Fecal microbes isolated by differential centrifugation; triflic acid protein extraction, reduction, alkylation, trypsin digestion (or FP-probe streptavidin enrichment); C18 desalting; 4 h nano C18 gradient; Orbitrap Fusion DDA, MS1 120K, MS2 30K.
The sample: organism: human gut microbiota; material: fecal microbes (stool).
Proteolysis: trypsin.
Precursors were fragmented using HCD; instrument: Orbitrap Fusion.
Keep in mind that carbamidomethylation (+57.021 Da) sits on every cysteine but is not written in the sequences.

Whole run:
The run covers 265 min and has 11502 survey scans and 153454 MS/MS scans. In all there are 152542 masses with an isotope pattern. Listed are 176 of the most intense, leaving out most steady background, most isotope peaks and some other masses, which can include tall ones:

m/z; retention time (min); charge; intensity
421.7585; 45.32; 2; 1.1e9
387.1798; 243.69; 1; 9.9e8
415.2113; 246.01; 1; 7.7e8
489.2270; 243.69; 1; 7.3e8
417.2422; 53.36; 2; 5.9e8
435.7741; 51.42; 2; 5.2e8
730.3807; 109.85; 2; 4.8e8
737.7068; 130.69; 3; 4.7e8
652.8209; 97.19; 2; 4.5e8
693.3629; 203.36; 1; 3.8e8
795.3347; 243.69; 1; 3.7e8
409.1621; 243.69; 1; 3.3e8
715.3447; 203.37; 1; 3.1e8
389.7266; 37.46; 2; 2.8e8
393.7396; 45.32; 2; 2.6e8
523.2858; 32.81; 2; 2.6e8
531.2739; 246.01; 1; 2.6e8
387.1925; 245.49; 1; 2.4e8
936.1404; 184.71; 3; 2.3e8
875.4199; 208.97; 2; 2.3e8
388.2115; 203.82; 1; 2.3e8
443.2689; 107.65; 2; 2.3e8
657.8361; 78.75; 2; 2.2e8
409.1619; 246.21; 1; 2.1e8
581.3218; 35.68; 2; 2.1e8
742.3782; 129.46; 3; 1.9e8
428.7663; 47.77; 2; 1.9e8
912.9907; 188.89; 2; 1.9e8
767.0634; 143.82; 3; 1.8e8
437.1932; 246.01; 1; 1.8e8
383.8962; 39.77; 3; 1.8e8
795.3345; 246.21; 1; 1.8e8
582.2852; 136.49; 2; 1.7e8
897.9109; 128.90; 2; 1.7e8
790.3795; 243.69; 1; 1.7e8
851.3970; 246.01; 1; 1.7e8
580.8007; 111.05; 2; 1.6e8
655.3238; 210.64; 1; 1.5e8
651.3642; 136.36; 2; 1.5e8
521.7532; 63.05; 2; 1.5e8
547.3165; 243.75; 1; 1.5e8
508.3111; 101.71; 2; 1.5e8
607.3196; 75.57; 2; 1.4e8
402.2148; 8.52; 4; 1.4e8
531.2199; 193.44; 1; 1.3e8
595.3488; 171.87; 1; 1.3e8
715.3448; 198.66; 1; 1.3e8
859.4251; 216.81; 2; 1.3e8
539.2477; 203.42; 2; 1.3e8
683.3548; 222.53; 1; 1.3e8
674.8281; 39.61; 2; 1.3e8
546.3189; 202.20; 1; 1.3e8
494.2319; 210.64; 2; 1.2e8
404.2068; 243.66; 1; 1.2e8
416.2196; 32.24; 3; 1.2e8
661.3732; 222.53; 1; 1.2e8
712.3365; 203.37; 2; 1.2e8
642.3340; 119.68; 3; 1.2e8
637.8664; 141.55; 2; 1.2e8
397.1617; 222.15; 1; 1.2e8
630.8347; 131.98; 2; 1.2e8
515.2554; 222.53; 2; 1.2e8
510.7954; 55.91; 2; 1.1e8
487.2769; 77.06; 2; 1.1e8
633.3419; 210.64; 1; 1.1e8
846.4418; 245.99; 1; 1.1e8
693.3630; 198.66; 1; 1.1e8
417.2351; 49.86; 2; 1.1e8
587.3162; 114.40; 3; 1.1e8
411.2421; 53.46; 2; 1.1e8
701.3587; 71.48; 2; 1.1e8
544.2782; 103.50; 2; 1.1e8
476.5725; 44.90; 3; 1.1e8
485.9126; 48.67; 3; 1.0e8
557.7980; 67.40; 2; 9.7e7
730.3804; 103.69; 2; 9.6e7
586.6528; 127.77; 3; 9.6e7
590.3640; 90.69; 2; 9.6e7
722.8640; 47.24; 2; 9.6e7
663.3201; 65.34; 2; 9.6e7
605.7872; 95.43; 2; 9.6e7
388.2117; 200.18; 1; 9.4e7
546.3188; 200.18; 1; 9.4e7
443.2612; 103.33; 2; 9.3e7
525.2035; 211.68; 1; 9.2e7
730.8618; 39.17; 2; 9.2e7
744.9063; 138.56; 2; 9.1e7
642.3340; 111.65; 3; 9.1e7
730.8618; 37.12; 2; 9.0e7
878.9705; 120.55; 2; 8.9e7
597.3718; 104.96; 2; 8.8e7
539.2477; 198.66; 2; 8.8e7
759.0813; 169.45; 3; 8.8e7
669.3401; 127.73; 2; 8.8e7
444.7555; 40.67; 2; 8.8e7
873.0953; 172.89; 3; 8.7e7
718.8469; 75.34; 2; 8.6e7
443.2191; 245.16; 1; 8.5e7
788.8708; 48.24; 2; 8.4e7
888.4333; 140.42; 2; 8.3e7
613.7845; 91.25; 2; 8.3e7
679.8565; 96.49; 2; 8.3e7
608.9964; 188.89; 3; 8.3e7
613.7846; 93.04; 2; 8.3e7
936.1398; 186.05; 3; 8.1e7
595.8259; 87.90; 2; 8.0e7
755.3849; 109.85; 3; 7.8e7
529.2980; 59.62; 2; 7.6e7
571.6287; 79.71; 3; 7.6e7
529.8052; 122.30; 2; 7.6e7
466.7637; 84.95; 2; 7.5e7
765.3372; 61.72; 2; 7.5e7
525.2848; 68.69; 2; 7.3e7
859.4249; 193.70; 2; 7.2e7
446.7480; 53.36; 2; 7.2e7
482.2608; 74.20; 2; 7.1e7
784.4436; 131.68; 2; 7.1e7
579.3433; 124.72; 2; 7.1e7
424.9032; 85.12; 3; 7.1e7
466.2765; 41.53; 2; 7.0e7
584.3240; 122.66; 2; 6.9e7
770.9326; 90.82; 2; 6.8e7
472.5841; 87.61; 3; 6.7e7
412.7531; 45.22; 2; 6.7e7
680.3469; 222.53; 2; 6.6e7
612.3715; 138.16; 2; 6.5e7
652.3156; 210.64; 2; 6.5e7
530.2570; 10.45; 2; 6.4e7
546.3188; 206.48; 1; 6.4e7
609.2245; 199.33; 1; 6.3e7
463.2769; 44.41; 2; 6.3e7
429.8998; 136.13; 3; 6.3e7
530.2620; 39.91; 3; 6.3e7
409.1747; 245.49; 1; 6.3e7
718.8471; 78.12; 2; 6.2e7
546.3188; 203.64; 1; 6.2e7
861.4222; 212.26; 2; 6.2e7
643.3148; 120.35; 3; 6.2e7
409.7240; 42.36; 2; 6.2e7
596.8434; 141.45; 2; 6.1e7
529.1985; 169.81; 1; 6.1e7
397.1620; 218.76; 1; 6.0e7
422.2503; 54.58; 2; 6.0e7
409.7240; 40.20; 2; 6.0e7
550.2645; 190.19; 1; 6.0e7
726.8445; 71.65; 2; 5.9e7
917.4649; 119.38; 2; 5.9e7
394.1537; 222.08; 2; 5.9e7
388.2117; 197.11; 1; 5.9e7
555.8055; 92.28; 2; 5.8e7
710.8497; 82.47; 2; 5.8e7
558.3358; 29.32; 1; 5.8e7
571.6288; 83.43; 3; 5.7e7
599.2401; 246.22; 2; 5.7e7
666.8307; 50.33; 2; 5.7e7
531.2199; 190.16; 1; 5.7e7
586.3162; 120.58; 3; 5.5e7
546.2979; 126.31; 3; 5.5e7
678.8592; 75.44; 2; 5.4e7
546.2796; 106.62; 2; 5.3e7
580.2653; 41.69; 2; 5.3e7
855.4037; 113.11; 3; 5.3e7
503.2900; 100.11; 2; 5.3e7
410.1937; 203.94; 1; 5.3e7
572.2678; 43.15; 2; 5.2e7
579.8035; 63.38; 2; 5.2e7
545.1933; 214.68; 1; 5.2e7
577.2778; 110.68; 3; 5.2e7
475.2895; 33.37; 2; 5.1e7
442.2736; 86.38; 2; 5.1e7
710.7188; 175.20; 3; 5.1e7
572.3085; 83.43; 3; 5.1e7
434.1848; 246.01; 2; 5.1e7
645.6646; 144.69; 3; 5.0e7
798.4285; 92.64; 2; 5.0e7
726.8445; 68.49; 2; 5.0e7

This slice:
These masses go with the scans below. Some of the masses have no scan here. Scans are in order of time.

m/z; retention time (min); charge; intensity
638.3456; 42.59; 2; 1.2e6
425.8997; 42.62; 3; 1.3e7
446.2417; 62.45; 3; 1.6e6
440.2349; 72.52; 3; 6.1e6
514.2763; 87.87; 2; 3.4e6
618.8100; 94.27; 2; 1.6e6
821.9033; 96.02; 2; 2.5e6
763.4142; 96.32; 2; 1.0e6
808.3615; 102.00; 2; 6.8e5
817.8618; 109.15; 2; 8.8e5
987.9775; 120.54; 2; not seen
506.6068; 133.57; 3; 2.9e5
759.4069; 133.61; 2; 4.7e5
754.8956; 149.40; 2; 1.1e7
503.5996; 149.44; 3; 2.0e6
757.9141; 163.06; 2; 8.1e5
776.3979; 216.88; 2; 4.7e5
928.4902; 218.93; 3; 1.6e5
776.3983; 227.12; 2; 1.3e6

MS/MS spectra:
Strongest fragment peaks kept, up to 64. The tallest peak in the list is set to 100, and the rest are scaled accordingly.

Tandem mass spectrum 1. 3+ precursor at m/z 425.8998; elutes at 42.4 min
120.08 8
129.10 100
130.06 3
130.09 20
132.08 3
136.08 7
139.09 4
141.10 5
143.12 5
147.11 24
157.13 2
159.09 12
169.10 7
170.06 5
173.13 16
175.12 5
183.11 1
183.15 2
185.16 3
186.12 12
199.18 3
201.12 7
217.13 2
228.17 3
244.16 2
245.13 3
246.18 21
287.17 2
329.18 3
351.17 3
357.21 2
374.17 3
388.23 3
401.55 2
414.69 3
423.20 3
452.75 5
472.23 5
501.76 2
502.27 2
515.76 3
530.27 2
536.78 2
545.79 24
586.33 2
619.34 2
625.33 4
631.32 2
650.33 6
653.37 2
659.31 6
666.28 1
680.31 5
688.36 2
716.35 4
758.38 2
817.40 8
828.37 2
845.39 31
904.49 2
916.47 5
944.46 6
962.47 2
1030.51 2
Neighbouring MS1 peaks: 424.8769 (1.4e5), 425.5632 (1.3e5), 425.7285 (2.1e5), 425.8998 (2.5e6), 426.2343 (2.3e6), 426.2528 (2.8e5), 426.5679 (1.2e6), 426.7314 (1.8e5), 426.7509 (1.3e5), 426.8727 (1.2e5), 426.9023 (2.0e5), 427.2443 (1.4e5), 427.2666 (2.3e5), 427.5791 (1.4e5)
Match: GKWERPFEVK, probability 0.99
Labelled peaks:
- immonium F, 120.08
- y1-H2O, 129.10
- y1-NH3, 130.09
- y1, 147.11
- immonium W, 159.09
- b2-NH3, 169.10
- b2, 186.12
- y2-H2O, 228.17
- y2, 246.18
- b5++, 329.18
- y3-H2O, 357.21
- internal PFE, 374.17
- y6++, 388.23
- y7++, 452.75
- internal WER, 472.23
- b8++, 515.76
- internal ERPF, 530.27
- y8-H2O++, 536.78
- y8++, 545.79
- y5, 619.34
- y7, 904.49
- b8, 1030.51

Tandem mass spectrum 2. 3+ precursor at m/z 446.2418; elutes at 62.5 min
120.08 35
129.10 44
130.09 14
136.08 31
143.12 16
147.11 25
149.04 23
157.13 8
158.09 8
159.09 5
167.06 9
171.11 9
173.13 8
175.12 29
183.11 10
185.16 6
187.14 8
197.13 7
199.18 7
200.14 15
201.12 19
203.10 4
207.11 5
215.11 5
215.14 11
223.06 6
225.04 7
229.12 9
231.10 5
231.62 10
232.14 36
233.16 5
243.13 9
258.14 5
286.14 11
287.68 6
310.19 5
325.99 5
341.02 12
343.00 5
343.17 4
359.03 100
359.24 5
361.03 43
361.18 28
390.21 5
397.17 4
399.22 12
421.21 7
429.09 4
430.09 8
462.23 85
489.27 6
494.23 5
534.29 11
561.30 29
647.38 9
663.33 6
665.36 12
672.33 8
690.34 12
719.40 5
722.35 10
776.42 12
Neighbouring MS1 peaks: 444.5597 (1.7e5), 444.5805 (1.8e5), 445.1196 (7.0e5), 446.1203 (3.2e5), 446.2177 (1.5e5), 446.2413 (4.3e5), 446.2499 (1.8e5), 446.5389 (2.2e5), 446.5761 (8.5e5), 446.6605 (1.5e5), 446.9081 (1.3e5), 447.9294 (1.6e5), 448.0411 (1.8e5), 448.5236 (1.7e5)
Match: YKEILEVTEGR, probability 0.98
Labelled peaks:
- immonium Y, 136.08
- y1-NH3, 158.09
- y1, 175.12
- y2-NH3, 215.11
- y4++, 231.62
- y2, 232.14
- y3-H2O, 343.17
- y3, 361.18
- b3, 421.21
- y4, 462.23
- b4, 534.29
- y5, 561.30
- b5, 647.38
- y6-H2O, 672.33
- y6, 690.34
- b6, 776.42

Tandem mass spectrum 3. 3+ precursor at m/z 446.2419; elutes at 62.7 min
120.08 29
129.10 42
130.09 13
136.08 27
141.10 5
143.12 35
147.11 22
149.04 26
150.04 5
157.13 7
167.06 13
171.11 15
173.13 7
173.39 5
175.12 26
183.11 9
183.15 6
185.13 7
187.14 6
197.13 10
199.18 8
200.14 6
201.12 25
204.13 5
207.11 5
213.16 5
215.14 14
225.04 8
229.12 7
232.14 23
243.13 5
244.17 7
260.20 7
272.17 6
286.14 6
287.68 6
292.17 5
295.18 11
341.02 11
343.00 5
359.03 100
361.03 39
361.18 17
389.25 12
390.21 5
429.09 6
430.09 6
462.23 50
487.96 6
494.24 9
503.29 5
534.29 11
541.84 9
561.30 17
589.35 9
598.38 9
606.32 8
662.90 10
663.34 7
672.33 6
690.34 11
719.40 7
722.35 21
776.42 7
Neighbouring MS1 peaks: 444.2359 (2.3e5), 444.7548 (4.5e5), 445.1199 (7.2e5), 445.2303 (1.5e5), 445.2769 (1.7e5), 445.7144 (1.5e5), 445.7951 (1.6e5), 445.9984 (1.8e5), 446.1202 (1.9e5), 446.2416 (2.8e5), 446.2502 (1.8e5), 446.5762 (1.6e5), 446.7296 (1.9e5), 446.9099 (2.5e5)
The same precursor as scan 2 and at about the same time. The peaks in common include scan 2's b4, b6, y1, y2, y3, y4, y5 and y6.
Match: YKEILEVTEGR, probability 0.99
Labelled peaks:
- immonium Y, 136.08
- y1, 175.12
- y2, 232.14
- b2, 292.17
- y3, 361.18
- y4, 462.23
- b4, 534.29
- y5, 561.30
- y6-H2O, 672.33
- y6, 690.34
- b6, 776.42

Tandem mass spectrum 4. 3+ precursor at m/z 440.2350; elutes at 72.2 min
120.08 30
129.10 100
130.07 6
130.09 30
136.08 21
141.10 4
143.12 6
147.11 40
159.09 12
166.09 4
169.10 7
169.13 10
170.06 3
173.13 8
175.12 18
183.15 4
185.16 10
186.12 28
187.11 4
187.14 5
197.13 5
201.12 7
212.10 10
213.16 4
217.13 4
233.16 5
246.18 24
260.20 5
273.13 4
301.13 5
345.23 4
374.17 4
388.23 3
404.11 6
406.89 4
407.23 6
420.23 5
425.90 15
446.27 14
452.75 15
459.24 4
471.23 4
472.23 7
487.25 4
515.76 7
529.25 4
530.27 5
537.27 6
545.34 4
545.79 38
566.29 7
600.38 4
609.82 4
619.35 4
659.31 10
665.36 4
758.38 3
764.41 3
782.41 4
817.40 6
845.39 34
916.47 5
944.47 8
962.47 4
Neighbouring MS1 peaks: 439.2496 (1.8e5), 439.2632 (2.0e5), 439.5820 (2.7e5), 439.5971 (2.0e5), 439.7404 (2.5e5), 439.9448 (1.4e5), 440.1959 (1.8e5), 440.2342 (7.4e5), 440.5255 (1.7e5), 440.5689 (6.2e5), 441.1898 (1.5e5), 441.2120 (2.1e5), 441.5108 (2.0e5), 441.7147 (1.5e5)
Against scan 1, the neutral mass is about 43.01 Da heavier. Shared peaks include that scan's y1, y2, y5, y6++, y7++ and y8++. Shifted by that mass, divided by the ion's charge: scan 1's b8++ to 537.27.
Match: (carb)-GKWERPFEVK, probability 0.80
Labelled peaks:
- immonium F, 120.08
- y1-H2O, 129.10
- y1-NH3, 130.09
- y1, 147.11
- immonium W, 159.09
- b2-NH3, 212.10
- y2, 246.18
- internal PFE, 374.17
- y6++, 388.23
- y9+++, 406.89
- y9+++ isotope, 407.23
- y7++, 452.75
- internal WER, 472.23
- internal ERPF, 530.27
- b8++, 537.27
- y8++, 545.79
- y5, 619.35
- b7, 944.47

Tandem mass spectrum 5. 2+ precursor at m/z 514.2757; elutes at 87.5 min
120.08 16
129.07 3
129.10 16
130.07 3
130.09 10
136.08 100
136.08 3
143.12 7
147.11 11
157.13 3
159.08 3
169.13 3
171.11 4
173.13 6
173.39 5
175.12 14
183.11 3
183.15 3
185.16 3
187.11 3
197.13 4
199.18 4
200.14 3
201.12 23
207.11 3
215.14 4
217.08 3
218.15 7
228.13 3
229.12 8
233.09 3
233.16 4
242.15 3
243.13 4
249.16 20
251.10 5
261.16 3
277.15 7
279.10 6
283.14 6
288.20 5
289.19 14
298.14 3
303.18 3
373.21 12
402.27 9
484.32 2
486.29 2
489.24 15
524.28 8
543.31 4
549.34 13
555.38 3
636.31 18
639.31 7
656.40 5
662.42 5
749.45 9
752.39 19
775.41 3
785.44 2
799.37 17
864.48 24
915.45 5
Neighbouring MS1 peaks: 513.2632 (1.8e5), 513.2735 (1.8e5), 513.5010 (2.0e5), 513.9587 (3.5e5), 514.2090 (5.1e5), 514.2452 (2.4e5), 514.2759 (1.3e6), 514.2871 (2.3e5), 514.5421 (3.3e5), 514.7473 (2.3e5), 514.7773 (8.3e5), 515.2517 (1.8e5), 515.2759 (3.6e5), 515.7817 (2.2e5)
Match: YDSLFIAAK, probability 0.99
Labelled peaks:
- immonium F, 120.08
- y1-H2O, 129.10
- y1-NH3, 130.09
- immonium Y, 136.08
- y1, 147.11
- y2-H2O, 200.14
- y2-NH3, 201.12
- y2, 218.15
- internal LF-CO, 233.16
- a2, 251.10
- internal LF, 261.16
- b2, 279.10
- y3, 289.19
- y4, 402.27
- y5, 549.34
- y6, 662.42
- y7, 749.45
- y8, 864.48

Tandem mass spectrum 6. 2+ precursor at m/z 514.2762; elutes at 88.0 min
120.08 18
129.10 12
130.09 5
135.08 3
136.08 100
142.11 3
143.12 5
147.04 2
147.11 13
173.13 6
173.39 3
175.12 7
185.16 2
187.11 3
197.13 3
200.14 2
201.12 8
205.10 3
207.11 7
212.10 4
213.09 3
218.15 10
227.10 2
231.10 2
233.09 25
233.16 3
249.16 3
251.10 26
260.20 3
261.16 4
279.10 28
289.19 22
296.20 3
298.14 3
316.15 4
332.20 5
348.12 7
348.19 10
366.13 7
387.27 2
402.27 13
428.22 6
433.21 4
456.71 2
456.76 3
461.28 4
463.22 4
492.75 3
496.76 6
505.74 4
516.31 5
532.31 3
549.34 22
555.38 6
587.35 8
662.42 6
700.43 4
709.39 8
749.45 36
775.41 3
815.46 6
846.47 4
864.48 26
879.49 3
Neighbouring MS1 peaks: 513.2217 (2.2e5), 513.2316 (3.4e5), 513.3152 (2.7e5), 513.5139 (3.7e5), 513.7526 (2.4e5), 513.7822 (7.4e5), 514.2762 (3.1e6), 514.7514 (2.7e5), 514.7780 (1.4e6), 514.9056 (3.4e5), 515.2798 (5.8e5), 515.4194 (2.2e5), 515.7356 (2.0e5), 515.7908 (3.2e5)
Same precursor as scan 5 and at about the same time. Recurring here: that scan's y1, y2, y3, y4, y5, y6, y7 and y8.
Match: YDSLFIAAK, probability 0.99
Labelled peaks:
- immonium F, 120.08
- y1-H2O, 129.10
- y1-NH3, 130.09
- immonium Y, 136.08
- y1, 147.11
- y2-H2O, 200.14
- y2-NH3, 201.12
- y2, 218.15
- internal LF-CO, 233.16
- a2, 251.10
- internal LF, 261.16
- b2, 279.10
- y3, 289.19
- internal DSL-H2O, 298.14
- internal DSL, 316.15
- internal FIA, 332.20
- b3-H2O, 348.12
- internal SLF, 348.19
- b3, 366.13
- y4, 402.27
- internal SLFI, 461.28
- internal DSLF, 463.22
- y5-NH3, 532.31
- y5, 549.34
- y6, 662.42
- y7, 749.45
- y8-H2O, 846.47
- y8, 864.48

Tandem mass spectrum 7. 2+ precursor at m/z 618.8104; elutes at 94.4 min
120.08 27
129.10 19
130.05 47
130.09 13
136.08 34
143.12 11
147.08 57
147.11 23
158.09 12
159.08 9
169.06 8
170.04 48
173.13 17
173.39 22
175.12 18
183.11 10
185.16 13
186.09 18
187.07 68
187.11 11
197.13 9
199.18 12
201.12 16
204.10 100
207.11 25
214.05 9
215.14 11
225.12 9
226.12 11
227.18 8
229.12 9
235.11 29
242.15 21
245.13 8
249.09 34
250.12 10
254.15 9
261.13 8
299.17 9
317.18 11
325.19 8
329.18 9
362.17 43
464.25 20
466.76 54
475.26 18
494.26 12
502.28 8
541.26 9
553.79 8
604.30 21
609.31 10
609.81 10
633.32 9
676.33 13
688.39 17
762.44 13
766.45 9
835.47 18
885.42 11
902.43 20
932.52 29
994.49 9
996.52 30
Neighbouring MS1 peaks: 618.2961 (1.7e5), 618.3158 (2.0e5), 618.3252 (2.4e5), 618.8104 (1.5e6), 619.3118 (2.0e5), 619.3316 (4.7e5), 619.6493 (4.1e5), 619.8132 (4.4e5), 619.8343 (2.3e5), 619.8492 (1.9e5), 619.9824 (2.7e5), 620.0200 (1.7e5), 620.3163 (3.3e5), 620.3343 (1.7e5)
Match: TM(ox)LLETGGTIGQ, probability 0.50 or TM(ox)LLETGGTLGQ, probability 0.50
The sequence fits with Ile and with Leu.
Labelled peaks, taking the likeliest candidate:
- y1-NH3, 130.05
- y1, 147.08
- y2-H2O, 186.09
- y2-NH3, 187.07
- y2, 204.10
- b2, 249.09
- y3-H2O, 299.17
- y3, 317.18
- internal GGTI, 329.18
- b3, 362.17
- b4, 475.26
- b5, 604.30
- y7, 633.32
- b9-H2O, 902.43

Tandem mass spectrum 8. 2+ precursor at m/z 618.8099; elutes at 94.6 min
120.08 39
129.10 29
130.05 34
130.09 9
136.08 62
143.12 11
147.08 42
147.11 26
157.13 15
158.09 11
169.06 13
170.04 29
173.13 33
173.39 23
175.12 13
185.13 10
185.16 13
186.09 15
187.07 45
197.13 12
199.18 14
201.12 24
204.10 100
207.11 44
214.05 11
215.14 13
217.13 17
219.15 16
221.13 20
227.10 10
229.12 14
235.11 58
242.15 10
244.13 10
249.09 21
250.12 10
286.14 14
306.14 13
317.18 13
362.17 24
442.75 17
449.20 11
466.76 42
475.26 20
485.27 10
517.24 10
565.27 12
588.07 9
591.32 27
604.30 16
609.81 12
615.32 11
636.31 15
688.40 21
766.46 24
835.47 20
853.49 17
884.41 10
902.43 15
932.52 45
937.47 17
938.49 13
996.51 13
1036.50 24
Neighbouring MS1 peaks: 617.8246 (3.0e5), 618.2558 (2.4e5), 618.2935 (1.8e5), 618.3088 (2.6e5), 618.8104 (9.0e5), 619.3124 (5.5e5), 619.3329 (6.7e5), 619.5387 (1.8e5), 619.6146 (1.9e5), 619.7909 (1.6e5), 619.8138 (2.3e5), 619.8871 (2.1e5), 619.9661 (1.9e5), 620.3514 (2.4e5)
Match: TM(ox)LLETGGTIGQ, probability 0.50 or TM(ox)LLETGGTLGQ, probability 0.50
The sequence fits with Ile and with Leu.
Labelled peaks, taking the likeliest candidate:
- y1-NH3, 130.05
- y1, 147.08
- y2-H2O, 186.09
- y2-NH3, 187.07
- y2, 204.10
- b2, 249.09
- y3, 317.18
- b3, 362.17
- b4, 475.26
- b5, 604.30
- prec-H2O++, 609.81
- b9-H2O, 902.43

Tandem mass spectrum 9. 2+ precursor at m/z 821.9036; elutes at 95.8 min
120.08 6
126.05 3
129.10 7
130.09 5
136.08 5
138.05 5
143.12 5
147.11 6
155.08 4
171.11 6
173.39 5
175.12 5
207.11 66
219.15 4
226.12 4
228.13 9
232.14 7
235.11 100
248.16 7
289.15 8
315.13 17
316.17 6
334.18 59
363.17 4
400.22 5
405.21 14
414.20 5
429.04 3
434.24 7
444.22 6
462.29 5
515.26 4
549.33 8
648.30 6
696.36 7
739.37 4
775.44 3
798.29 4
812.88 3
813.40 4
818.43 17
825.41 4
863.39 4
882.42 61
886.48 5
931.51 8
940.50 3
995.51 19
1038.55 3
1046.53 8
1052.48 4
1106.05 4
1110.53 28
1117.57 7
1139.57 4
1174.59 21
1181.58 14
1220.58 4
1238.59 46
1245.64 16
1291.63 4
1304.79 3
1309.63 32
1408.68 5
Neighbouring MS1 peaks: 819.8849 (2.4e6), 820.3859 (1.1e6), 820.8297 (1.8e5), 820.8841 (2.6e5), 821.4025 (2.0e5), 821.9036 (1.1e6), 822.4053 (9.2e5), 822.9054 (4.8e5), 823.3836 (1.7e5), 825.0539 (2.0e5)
Match: SFVAGADIGEM(ox)STLTK, probability 0.99
Labelled peaks:
- immonium F, 120.08
- y1-H2O, 129.10
- y1-NH3, 130.09
- internal VA-CO, 143.12
- y1, 147.11
- internal VA, 171.11
- a2, 207.11
- internal VAG, 228.13
- b2, 235.11
- y2, 248.16
- internal AGAD, 315.13
- b3-H2O, 316.17
- b3, 334.18
- b4, 405.21
- b5-H2O, 444.22
- y4, 462.29
- b6-H2O, 515.26
- y5, 549.33
- b7, 648.30
- y6, 696.36
- y8-CH4SO, 818.43
- y7, 825.41
- y8, 882.42
- y9-CH4SO, 931.51
- y9, 995.51
- y10-CH4SO, 1046.53
- y10, 1110.53
- y11-CH4SO, 1117.57
- y12-CH4SO, 1174.59
- y11, 1181.58
- y12-H2O, 1220.58
- y12, 1238.59
- y13-CH4SO, 1245.64
- y13-H2O, 1291.63
- y13, 1309.63

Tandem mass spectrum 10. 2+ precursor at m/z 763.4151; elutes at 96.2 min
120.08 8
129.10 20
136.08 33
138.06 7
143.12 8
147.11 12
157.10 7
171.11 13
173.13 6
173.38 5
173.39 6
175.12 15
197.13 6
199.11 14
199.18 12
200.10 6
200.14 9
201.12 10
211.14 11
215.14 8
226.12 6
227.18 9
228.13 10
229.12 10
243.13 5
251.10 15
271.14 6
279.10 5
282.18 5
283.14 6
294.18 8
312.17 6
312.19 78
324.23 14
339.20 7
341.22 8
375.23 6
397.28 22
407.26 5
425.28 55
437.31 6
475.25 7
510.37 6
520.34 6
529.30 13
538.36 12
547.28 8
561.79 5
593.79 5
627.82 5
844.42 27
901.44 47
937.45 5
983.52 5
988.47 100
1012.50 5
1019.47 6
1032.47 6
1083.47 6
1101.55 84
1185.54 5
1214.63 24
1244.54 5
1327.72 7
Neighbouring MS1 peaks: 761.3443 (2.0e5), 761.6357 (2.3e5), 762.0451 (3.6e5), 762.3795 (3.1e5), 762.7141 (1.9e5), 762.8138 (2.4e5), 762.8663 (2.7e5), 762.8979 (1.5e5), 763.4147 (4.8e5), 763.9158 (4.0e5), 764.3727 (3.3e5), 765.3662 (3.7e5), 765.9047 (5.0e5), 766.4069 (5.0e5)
Match: TPLIISGPAEGDVTR, probability 0.99
Labelled peaks:
- a2, 171.11
- internal IS-CO, 173.13
- y1, 175.12
- b2, 199.11
- internal LI-CO, 199.18
- internal IS, 201.12
- internal PL, 211.14
- internal GPA, 226.12
- internal LI, 227.18
- b3-H2O, 294.18
- b3, 312.19
- internal PLI, 324.23
- y3, 375.23
- a4, 397.28
- b4-H2O, 407.26
- b4, 425.28
- internal PLII, 437.31
- a5, 510.37
- b5-H2O, 520.34
- b5, 538.36
- y5, 547.28
- y8, 844.42
- y9, 901.44
- y10, 988.47
- y11, 1101.55
- y12, 1214.63
- y13, 1327.72

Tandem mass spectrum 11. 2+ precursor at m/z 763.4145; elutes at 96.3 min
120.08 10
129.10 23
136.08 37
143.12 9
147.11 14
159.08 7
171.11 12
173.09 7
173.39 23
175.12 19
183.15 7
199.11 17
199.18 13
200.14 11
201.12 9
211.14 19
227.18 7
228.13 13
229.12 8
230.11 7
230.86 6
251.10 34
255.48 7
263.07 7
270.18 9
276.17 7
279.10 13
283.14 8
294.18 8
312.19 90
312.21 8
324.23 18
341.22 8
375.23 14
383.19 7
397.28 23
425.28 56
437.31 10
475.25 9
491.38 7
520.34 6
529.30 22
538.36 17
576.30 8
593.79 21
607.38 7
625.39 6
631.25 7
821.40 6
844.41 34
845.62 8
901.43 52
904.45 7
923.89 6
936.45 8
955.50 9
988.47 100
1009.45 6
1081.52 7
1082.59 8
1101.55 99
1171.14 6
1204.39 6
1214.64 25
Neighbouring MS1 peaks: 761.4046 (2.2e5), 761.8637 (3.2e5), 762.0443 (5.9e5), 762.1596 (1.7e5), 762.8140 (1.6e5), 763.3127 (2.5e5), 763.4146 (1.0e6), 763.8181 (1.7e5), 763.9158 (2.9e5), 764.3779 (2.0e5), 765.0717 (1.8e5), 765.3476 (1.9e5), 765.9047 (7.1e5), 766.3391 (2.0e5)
Same precursor as scan 10 and at about the same time. The peaks in common include that scan's b5, y1, y3, y8, y9, y10, y11 and y12.
Match: TPLIISGPAEGDVTR, probability 0.99
Labelled peaks:
- a2, 171.11
- y1, 175.12
- internal PL-CO, 183.15
- b2, 199.11
- internal LI-CO, 199.18
- internal IS, 201.12
- internal PL, 211.14
- internal LI, 227.18
- y2, 276.17
- b3-H2O, 294.18
- b3, 312.19
- internal PLI, 324.23
- y3, 375.23
- a4, 397.28
- b4, 425.28
- internal PLII, 437.31
- b5-H2O, 520.34
- b5, 538.36
- b6-H2O, 607.38
- b6, 625.39
- y8, 844.41
- y9, 901.43
- y10, 988.47
- y11, 1101.55
- y12, 1214.64

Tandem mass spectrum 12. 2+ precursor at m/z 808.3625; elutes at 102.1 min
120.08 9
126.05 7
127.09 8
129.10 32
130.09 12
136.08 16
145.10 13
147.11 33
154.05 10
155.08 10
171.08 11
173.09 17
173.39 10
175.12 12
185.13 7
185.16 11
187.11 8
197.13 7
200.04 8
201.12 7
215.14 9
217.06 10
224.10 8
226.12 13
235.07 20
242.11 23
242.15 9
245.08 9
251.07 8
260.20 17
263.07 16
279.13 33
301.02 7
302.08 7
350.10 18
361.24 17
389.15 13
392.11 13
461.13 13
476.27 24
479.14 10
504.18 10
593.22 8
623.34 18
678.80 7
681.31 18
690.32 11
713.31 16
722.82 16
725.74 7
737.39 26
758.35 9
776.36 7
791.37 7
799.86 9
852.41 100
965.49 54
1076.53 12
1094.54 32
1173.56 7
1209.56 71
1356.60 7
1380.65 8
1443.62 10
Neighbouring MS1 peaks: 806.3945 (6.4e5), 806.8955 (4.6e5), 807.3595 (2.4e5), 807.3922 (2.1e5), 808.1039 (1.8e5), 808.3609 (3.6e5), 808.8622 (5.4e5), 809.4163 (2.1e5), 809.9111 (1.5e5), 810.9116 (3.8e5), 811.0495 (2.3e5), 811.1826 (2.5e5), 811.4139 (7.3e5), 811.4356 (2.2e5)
Match: ATSM(ox)DEIDNFDTLK, probability 0.99
Labelled peaks:
- immonium F, 120.08
- y1-H2O, 129.10
- y1-NH3, 130.09
- a2, 145.10
- y1, 147.11
- b2-H2O, 155.08
- b2, 173.09
- internal TL-H2O, 197.13
- internal TL, 215.14
- internal SM(ox)-H2O, 217.06
- internal SM(ox), 235.07
- b3-H2O, 242.11
- internal DE, 245.08
- y2, 260.20
- internal M(ox)D, 263.07
- internal SM(ox)D, 350.10
- y3, 361.24
- b4-H2O, 389.15
- internal M(ox)DE, 392.11
- y4, 476.27
- internal SM(ox)DE, 479.14
- b5-H2O, 504.18
- y5, 623.34
- y11++, 678.80
- y12-H2O++, 713.31
- y6, 737.39
- prec-CH4SO++, 776.36
- y7, 852.41
- y8, 965.49
- y9-H2O, 1076.53
- y9, 1094.54
- y10, 1209.56
- y11, 1356.60
- y12, 1443.62

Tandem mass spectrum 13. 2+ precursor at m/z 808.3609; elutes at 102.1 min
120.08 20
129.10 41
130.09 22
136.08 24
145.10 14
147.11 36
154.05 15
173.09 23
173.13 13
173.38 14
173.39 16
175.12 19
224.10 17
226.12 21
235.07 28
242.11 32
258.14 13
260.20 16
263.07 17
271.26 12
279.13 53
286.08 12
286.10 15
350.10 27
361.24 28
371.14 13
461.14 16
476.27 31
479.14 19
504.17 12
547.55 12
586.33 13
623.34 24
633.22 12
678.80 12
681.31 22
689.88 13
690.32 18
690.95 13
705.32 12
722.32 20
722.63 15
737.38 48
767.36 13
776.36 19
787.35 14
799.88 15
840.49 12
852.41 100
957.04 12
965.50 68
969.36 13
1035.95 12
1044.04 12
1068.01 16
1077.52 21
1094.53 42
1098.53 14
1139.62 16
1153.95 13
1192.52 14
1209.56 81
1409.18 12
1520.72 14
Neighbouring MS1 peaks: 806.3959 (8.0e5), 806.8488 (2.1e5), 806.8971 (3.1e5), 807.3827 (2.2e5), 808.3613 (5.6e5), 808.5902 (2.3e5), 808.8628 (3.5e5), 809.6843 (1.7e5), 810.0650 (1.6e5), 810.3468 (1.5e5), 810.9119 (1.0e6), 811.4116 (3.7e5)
The same precursor as scan 12 and at about the same time. Recurring here: that scan's y4, y5, y6, y7, y8, y9, y10 and y11++.
Match: ATSM(ox)DEIDNFDTLK, probability 0.99
Labelled peaks:
- immonium F, 120.08
- y1-H2O, 129.10
- y1-NH3, 130.09
- a2, 145.10
- y1, 147.11
- b2, 173.09
- internal SM(ox), 235.07
- b3-H2O, 242.11
- y2, 260.20
- internal M(ox)D, 263.07
- internal SM(ox)D, 350.10
- y3, 361.24
- y4, 476.27
- internal SM(ox)DE, 479.14
- b5-H2O, 504.17
- y5, 623.34
- b6-H2O, 633.22
- y11++, 678.80
- y12-CH4SO++, 690.32
- y12++, 722.32
- y6, 737.38
- prec-CH4SO++, 776.36
- y7, 852.41
- y8, 965.50
- y9, 1094.53
- y10, 1209.56

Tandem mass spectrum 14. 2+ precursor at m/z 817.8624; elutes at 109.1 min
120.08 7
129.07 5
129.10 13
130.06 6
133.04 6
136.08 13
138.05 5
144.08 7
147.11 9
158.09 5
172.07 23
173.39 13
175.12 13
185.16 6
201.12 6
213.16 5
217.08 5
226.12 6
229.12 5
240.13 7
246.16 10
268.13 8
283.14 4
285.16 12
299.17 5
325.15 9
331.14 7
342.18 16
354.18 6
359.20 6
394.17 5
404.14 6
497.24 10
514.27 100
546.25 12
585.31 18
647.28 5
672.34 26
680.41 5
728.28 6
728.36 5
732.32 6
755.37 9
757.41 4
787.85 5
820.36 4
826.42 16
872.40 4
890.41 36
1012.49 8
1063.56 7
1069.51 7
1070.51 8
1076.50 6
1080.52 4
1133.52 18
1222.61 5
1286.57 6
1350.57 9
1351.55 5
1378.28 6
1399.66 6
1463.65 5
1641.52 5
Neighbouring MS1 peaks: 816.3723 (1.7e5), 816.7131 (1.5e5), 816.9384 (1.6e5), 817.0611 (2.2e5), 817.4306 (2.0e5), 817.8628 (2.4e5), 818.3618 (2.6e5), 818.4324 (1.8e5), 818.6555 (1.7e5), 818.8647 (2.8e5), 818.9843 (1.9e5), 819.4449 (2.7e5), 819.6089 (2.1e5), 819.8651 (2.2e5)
Match: (carb)-QLGCGWAM(ox)SAPGNAR, probability 0.90
Labelled peaks:
- immonium C(cam), 133.04
- a1, 144.08
- y1-NH3, 158.09
- b1, 172.07
- y1, 175.12
- internal APG, 226.12
- y2, 246.16
- b2-NH3, 268.13
- b2, 285.16
- b3-NH3, 325.15
- internal LGC, 331.14
- b3, 342.18
- internal CGW, 404.14
- y5-NH3, 497.24
- y5, 514.27
- y6, 585.31
- y12++, 647.28
- y7, 672.34
- b6-NH3, 728.28
- y14++, 732.32
- y8-CH4SO, 755.37
- y9-CH4SO, 826.42
- y9-H2O, 872.40
- y9, 890.41
- y10-CH4SO, 1012.49
- y11-CH4SO, 1069.51
- y11-CH4SO isotope, 1070.51
- y10, 1076.50
- y11, 1133.52
- y13-CH4SO, 1286.57
- y13, 1350.57
- y14-CH4SO, 1399.66
- y14, 1463.65

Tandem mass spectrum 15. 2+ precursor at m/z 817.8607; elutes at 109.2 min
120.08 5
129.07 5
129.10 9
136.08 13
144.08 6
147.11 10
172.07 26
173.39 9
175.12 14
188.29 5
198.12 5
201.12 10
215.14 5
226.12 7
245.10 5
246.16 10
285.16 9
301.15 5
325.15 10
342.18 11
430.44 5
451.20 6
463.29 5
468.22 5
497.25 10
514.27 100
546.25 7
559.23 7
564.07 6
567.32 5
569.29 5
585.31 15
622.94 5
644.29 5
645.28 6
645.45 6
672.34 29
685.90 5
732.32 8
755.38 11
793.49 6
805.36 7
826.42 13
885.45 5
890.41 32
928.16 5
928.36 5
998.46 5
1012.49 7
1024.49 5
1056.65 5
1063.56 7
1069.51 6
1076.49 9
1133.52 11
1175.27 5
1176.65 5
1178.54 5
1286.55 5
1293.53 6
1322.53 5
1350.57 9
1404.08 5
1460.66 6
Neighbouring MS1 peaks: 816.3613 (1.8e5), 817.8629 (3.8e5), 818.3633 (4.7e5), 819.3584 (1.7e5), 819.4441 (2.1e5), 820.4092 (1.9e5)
The same precursor as scan 14 and at about the same time. Shared peaks include that scan's y5, y6, y7, y9, y10, y11, y13 and y14++.
Match: (carb)-QLGCGWAM(ox)SAPGNAR, probability 0.90
Labelled peaks:
- a1, 144.08
- b1, 172.07
- y1, 175.12
- internal APG, 226.12
- y2, 246.16
- b2, 285.16
- b3-NH3, 325.15
- b3, 342.18
- y5-NH3, 497.25
- y5, 514.27
- b5, 559.23
- y6, 585.31
- y7, 672.34
- y14++, 732.32
- y8-CH4SO, 755.38
- y9-CH4SO, 826.42
- y9, 890.41
- y10-CH4SO, 1012.49
- y11-CH4SO, 1069.51
- y10, 1076.49
- y11, 1133.52
- y13, 1350.57

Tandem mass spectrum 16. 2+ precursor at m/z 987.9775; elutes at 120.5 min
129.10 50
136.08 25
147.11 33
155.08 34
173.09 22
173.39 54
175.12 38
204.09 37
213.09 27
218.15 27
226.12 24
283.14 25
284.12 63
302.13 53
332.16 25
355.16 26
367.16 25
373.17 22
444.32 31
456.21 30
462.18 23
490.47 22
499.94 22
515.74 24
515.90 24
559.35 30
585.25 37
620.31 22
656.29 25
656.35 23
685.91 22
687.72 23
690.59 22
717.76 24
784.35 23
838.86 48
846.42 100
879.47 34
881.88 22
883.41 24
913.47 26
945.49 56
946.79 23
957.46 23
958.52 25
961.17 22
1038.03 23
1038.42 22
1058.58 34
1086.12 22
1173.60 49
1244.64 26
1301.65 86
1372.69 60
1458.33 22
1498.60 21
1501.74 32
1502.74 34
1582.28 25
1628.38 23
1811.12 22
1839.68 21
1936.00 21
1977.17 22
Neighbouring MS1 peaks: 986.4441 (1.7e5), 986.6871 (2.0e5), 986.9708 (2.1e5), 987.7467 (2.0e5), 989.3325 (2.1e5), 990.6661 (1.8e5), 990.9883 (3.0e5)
Match: ATEATEAGADIVGDDDLIAK, probability 0.99
Labelled peaks:
- y1-H2O, 129.10
- y1, 147.11
- b2-H2O, 155.08
- b2, 173.09
- y2, 218.15
- b3-H2O, 284.12
- b3, 302.13
- b4-H2O, 355.16
- b4, 373.17
- y4, 444.32
- b5-H2O, 456.21
- y5, 559.35
- b6-H2O, 585.25
- b7-H2O, 656.29
- y6-H2O, 656.35
- b9-H2O, 784.35
- y8, 846.42
- y9, 945.49
- y10, 1058.58
- y11, 1173.60
- y12, 1244.64
- y13, 1301.65
- y14, 1372.69
- y15, 1501.74
- y15 isotope, 1502.74

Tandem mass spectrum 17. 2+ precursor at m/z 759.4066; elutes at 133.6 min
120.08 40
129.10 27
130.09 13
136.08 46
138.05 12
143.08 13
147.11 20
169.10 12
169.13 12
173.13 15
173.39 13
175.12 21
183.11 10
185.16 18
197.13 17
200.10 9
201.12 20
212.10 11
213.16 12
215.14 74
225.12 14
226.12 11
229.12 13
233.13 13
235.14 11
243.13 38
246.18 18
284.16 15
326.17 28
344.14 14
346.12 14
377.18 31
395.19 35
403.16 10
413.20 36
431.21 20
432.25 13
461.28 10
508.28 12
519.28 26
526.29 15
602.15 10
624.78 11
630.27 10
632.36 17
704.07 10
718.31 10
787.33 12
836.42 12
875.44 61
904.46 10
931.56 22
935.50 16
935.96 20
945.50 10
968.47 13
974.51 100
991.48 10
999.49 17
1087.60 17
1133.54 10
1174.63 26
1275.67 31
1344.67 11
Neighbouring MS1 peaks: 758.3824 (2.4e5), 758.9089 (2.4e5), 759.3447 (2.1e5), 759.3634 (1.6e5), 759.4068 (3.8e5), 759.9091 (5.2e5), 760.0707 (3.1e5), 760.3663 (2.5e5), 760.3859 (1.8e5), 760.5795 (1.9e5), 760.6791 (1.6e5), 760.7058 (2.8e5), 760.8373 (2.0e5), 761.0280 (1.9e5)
Match: EITSIVDGAISGEVK, probability 0.99
Labelled peaks:
- y1-H2O, 129.10
- y1-NH3, 130.09
- y1, 147.11
- internal SI-CO, 173.13
- internal SI-H2O, 183.11
- internal IV-CO, 185.16
- internal SI, 201.12
- internal IV, 213.16
- a2, 215.14
- b2-H2O, 225.12
- internal EV, 229.12
- b2, 243.13
- y2, 246.18
- b3-H2O, 326.17
- b4-H2O, 413.20
- b4, 431.21
- y4, 432.25
- y5, 519.28
- b5-H2O, 526.29
- y6, 632.36
- y9, 875.44
- y10, 974.51
- y11, 1087.60
- y12, 1174.63
- y13, 1275.67

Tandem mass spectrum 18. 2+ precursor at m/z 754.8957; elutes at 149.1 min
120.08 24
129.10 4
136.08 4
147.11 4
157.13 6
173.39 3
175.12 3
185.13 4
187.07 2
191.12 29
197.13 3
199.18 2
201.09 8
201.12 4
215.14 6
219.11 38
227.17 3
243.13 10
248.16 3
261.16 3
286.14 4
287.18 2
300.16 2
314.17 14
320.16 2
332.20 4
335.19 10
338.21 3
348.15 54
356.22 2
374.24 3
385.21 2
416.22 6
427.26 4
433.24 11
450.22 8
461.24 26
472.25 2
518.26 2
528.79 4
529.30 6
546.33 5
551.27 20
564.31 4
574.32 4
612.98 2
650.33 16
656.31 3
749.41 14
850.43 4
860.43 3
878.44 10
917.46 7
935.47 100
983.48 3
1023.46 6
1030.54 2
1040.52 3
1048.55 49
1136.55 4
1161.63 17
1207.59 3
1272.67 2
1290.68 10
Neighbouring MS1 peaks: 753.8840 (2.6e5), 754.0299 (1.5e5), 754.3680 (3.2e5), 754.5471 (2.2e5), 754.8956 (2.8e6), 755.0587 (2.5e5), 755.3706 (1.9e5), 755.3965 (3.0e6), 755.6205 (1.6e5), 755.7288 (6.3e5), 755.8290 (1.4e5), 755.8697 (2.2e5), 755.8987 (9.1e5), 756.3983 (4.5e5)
Match: FAELLGEVVTDSTK, probability 0.99
Labelled peaks:
- immonium F, 120.08
- y1-H2O, 129.10
- y1, 147.11
- internal GE, 187.07
- a2, 191.12
- internal LL-CO, 199.18
- internal AE, 201.09
- internal VT, 201.12
- internal EL-CO, 215.14
- b2, 219.11
- internal LL, 227.17
- internal EL, 243.13
- y2, 248.16
- internal GEV, 286.14
- internal LGE, 300.16
- internal AEL, 314.17
- a3, 320.16
- y3, 335.19
- internal ELL-H2O, 338.21
- b3, 348.15
- internal ELL, 356.22
- internal GEVV, 385.21
- internal AELL, 427.26
- a4, 433.24
- y4, 450.22
- b4, 461.24
- a5, 546.33
- y5, 551.27
- b5, 574.32
- y6, 650.33
- y7, 749.41
- y8-H2O, 860.43
- y8, 878.44
- y9-H2O, 917.46
- y9, 935.47
- y10-H2O, 1030.54
- y10, 1048.55
- y11, 1161.63
- y12-H2O, 1272.67
- y12, 1290.68

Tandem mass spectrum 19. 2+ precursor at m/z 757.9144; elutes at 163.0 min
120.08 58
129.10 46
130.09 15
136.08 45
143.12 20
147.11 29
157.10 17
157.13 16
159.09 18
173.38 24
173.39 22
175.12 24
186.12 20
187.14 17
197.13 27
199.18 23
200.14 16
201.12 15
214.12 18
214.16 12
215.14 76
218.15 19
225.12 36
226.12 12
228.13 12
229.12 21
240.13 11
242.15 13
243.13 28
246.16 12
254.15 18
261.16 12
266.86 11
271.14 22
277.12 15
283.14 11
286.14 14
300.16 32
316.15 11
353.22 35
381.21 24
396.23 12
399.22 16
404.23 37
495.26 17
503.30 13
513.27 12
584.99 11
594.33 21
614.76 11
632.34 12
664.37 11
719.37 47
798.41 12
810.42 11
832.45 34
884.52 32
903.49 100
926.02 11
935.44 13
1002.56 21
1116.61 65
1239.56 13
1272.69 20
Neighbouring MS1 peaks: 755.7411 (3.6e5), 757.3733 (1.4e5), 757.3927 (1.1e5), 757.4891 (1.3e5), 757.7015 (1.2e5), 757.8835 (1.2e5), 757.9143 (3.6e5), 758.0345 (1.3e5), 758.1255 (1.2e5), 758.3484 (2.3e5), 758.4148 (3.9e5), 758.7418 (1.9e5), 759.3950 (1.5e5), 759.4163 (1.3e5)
Match: ELGVNVALSEVWAK, probability 0.99
Labelled peaks:
- y1-H2O, 129.10
- y1-NH3, 130.09
- y1, 147.11
- internal GV, 157.10
- immonium W, 159.09
- internal VN-CO, 186.12
- y2-H2O, 200.14
- y2-NH3, 201.12
- internal VN, 214.12
- a2, 215.14
- y2, 218.15
- b2-H2O, 225.12
- internal EV, 229.12
- b2, 243.13
- internal GVN, 271.14
- b3, 300.16
- internal SEV, 316.15
- b4-H2O, 381.21
- b4, 399.22
- y3, 404.23
- b5-H2O, 495.26
- y4, 503.30
- b5, 513.27
- b6-H2O, 594.33
- y5, 632.34
- y6, 719.37
- y7, 832.45
- y8, 903.49
- y9, 1002.56
- y10, 1116.61
- y12, 1272.69

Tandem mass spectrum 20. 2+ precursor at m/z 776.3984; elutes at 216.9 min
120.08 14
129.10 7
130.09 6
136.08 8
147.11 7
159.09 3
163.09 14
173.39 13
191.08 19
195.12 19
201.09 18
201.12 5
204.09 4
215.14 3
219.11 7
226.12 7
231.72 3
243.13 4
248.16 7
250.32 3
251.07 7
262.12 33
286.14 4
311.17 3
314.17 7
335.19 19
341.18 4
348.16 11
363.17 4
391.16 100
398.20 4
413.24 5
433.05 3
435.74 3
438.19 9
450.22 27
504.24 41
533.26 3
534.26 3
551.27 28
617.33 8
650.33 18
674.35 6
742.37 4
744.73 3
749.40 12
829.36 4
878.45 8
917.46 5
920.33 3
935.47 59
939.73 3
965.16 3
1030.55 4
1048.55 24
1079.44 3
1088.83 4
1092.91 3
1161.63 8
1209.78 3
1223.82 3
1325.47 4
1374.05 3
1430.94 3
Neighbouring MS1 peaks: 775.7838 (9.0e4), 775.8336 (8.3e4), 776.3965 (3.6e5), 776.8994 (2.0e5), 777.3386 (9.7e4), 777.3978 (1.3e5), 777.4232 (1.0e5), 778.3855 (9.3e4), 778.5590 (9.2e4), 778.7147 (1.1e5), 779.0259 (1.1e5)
Relative to scan 18, the neutral mass is about 43.01 Da heavier. Recurring here: scan 18's y4, y5, y6, y7, y8, y9, y10 and y11. Moved by the same mass: scan 18's b2 to 262.12, b3 to 391.16, b4 to 504.24, b5 to 617.33.
Match: (carb)-FAELLGEVVTDSTK, probability 0.90
Labelled peaks:
- immonium F, 120.08
- y1-H2O, 129.10
- y1-NH3, 130.09
- y1, 147.11
- a1, 163.09
- b1, 191.08
- internal AE, 201.09
- internal VT, 201.12
- internal EL-CO, 215.14
- internal EL, 243.13
- y2, 248.16
- b2, 262.12
- internal GEV, 286.14
- internal AEL, 314.17
- y3, 335.19
- a3, 363.17
- b3, 391.16
- internal ELLG, 413.24
- y4, 450.22
- b4, 504.24
- y5-H2O, 533.26
- y5, 551.27
- b5, 617.33
- y6, 650.33
- b6, 674.35
- y7, 749.40
- y8, 878.45
- y9-H2O, 917.46
- y9, 935.47
- y10-H2O, 1030.55
- y10, 1048.55
- y11, 1161.63

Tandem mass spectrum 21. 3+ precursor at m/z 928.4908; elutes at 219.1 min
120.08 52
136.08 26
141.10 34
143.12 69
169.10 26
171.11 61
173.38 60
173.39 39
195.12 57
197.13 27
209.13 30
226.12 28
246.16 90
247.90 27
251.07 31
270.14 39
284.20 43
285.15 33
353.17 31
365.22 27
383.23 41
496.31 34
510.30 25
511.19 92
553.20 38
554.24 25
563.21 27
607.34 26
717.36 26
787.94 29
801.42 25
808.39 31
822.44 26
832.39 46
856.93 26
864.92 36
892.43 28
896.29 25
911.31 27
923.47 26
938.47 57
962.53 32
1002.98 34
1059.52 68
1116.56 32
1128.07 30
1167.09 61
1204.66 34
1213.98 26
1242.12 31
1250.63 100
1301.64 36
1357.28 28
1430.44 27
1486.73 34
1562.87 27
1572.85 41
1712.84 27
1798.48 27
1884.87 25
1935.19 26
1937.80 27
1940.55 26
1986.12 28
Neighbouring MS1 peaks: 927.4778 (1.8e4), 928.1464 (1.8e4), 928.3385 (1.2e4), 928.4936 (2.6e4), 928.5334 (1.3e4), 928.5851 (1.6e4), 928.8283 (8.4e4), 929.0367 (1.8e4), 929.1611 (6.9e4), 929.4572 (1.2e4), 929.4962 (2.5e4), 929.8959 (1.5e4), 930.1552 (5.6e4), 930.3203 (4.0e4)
Match: GIIPATILEFLEGQLQEVDNNKDAR, probability 0.99
Labelled peaks:
- immonium F, 120.08
- a2, 143.12
- b2, 171.11
- y2, 246.16
- internal PAT, 270.14
- b3, 284.20
- internal IPAT, 383.23
- internal PATIL, 496.31
- y6, 717.36
- y14++, 808.39
- y7, 832.39
- y15++, 864.92
- y16++, 938.47
- y17++, 1002.98
- y18++, 1059.52
- y22-NH3++, 1242.12
- y22++, 1250.63
- y11, 1301.64
- y13, 1486.73

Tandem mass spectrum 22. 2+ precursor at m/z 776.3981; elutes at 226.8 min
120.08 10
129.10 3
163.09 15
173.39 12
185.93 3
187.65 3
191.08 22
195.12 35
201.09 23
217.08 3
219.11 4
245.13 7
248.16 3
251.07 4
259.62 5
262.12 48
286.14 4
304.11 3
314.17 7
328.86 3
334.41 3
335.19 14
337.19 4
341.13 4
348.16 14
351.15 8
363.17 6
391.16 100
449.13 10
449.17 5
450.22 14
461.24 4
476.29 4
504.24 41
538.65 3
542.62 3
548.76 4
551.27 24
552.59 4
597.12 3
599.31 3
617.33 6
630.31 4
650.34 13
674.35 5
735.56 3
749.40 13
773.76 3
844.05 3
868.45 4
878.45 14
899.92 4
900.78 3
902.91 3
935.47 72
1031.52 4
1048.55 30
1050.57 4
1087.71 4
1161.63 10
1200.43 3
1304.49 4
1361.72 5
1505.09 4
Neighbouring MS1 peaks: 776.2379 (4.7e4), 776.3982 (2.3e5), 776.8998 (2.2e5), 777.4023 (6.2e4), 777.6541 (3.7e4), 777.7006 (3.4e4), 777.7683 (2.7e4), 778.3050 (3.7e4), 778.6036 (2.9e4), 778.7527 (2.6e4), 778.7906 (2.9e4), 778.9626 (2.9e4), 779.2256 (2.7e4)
Same precursor as scan 20, but 10 min later. The peaks in common include scan 20's y4, y5, y6, y7, y8, y9, y10 and y11.
Match: (carb)-FAELLGEVVTDSTK, probability 0.90
Labelled peaks:
- immonium F, 120.08
- y1-H2O, 129.10
- a1, 163.09
- b1, 191.08
- internal AE, 201.09
- internal TD, 217.08
- y2, 248.16
- b2, 262.12
- internal GEV, 286.14
- internal TDS, 304.11
- internal AEL, 314.17
- y3, 335.19
- a3, 363.17
- b3, 391.16
- y4, 450.22
- b4, 504.24
- y5, 551.27
- b5-H2O, 599.31
- b5, 617.33
- y6, 650.34
- b6, 674.35
- y7, 749.40
- y8, 878.45
- y9, 935.47
- y10-NH3, 1031.52
- y10, 1048.55
- y11, 1161.63
- y13, 1361.72

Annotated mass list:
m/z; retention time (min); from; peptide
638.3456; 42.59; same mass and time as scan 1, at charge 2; GKWERPFEVK
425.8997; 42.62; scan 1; GKWERPFEVK
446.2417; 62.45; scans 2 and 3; YKEILEVTEGR
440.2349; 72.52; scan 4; (carb)-GKWERPFEVK (uncertain)
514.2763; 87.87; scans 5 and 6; YDSLFIAAK
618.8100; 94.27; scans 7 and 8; TM(ox)LLETGGTIGQ (I or L uncertain)
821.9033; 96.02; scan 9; SFVAGADIGEM(ox)STLTK
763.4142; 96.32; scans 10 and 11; TPLIISGPAEGDVTR
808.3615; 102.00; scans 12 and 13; ATSM(ox)DEIDNFDTLK
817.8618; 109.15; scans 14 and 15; (carb)-QLGCGWAM(ox)SAPGNAR
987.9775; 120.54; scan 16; ATEATEAGADIVGDDDLIAK
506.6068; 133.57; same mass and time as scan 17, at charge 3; EITSIVDGAISGEVK
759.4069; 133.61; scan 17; EITSIVDGAISGEVK
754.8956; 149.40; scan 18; FAELLGEVVTDSTK
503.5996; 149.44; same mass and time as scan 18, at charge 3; FAELLGEVVTDSTK
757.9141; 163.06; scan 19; ELGVNVALSEVWAK
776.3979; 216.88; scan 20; (carb)-FAELLGEVVTDSTK
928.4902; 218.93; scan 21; GIIPATILEFLEGQLQEVDNNKDAR
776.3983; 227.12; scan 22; (carb)-FAELLGEVVTDSTK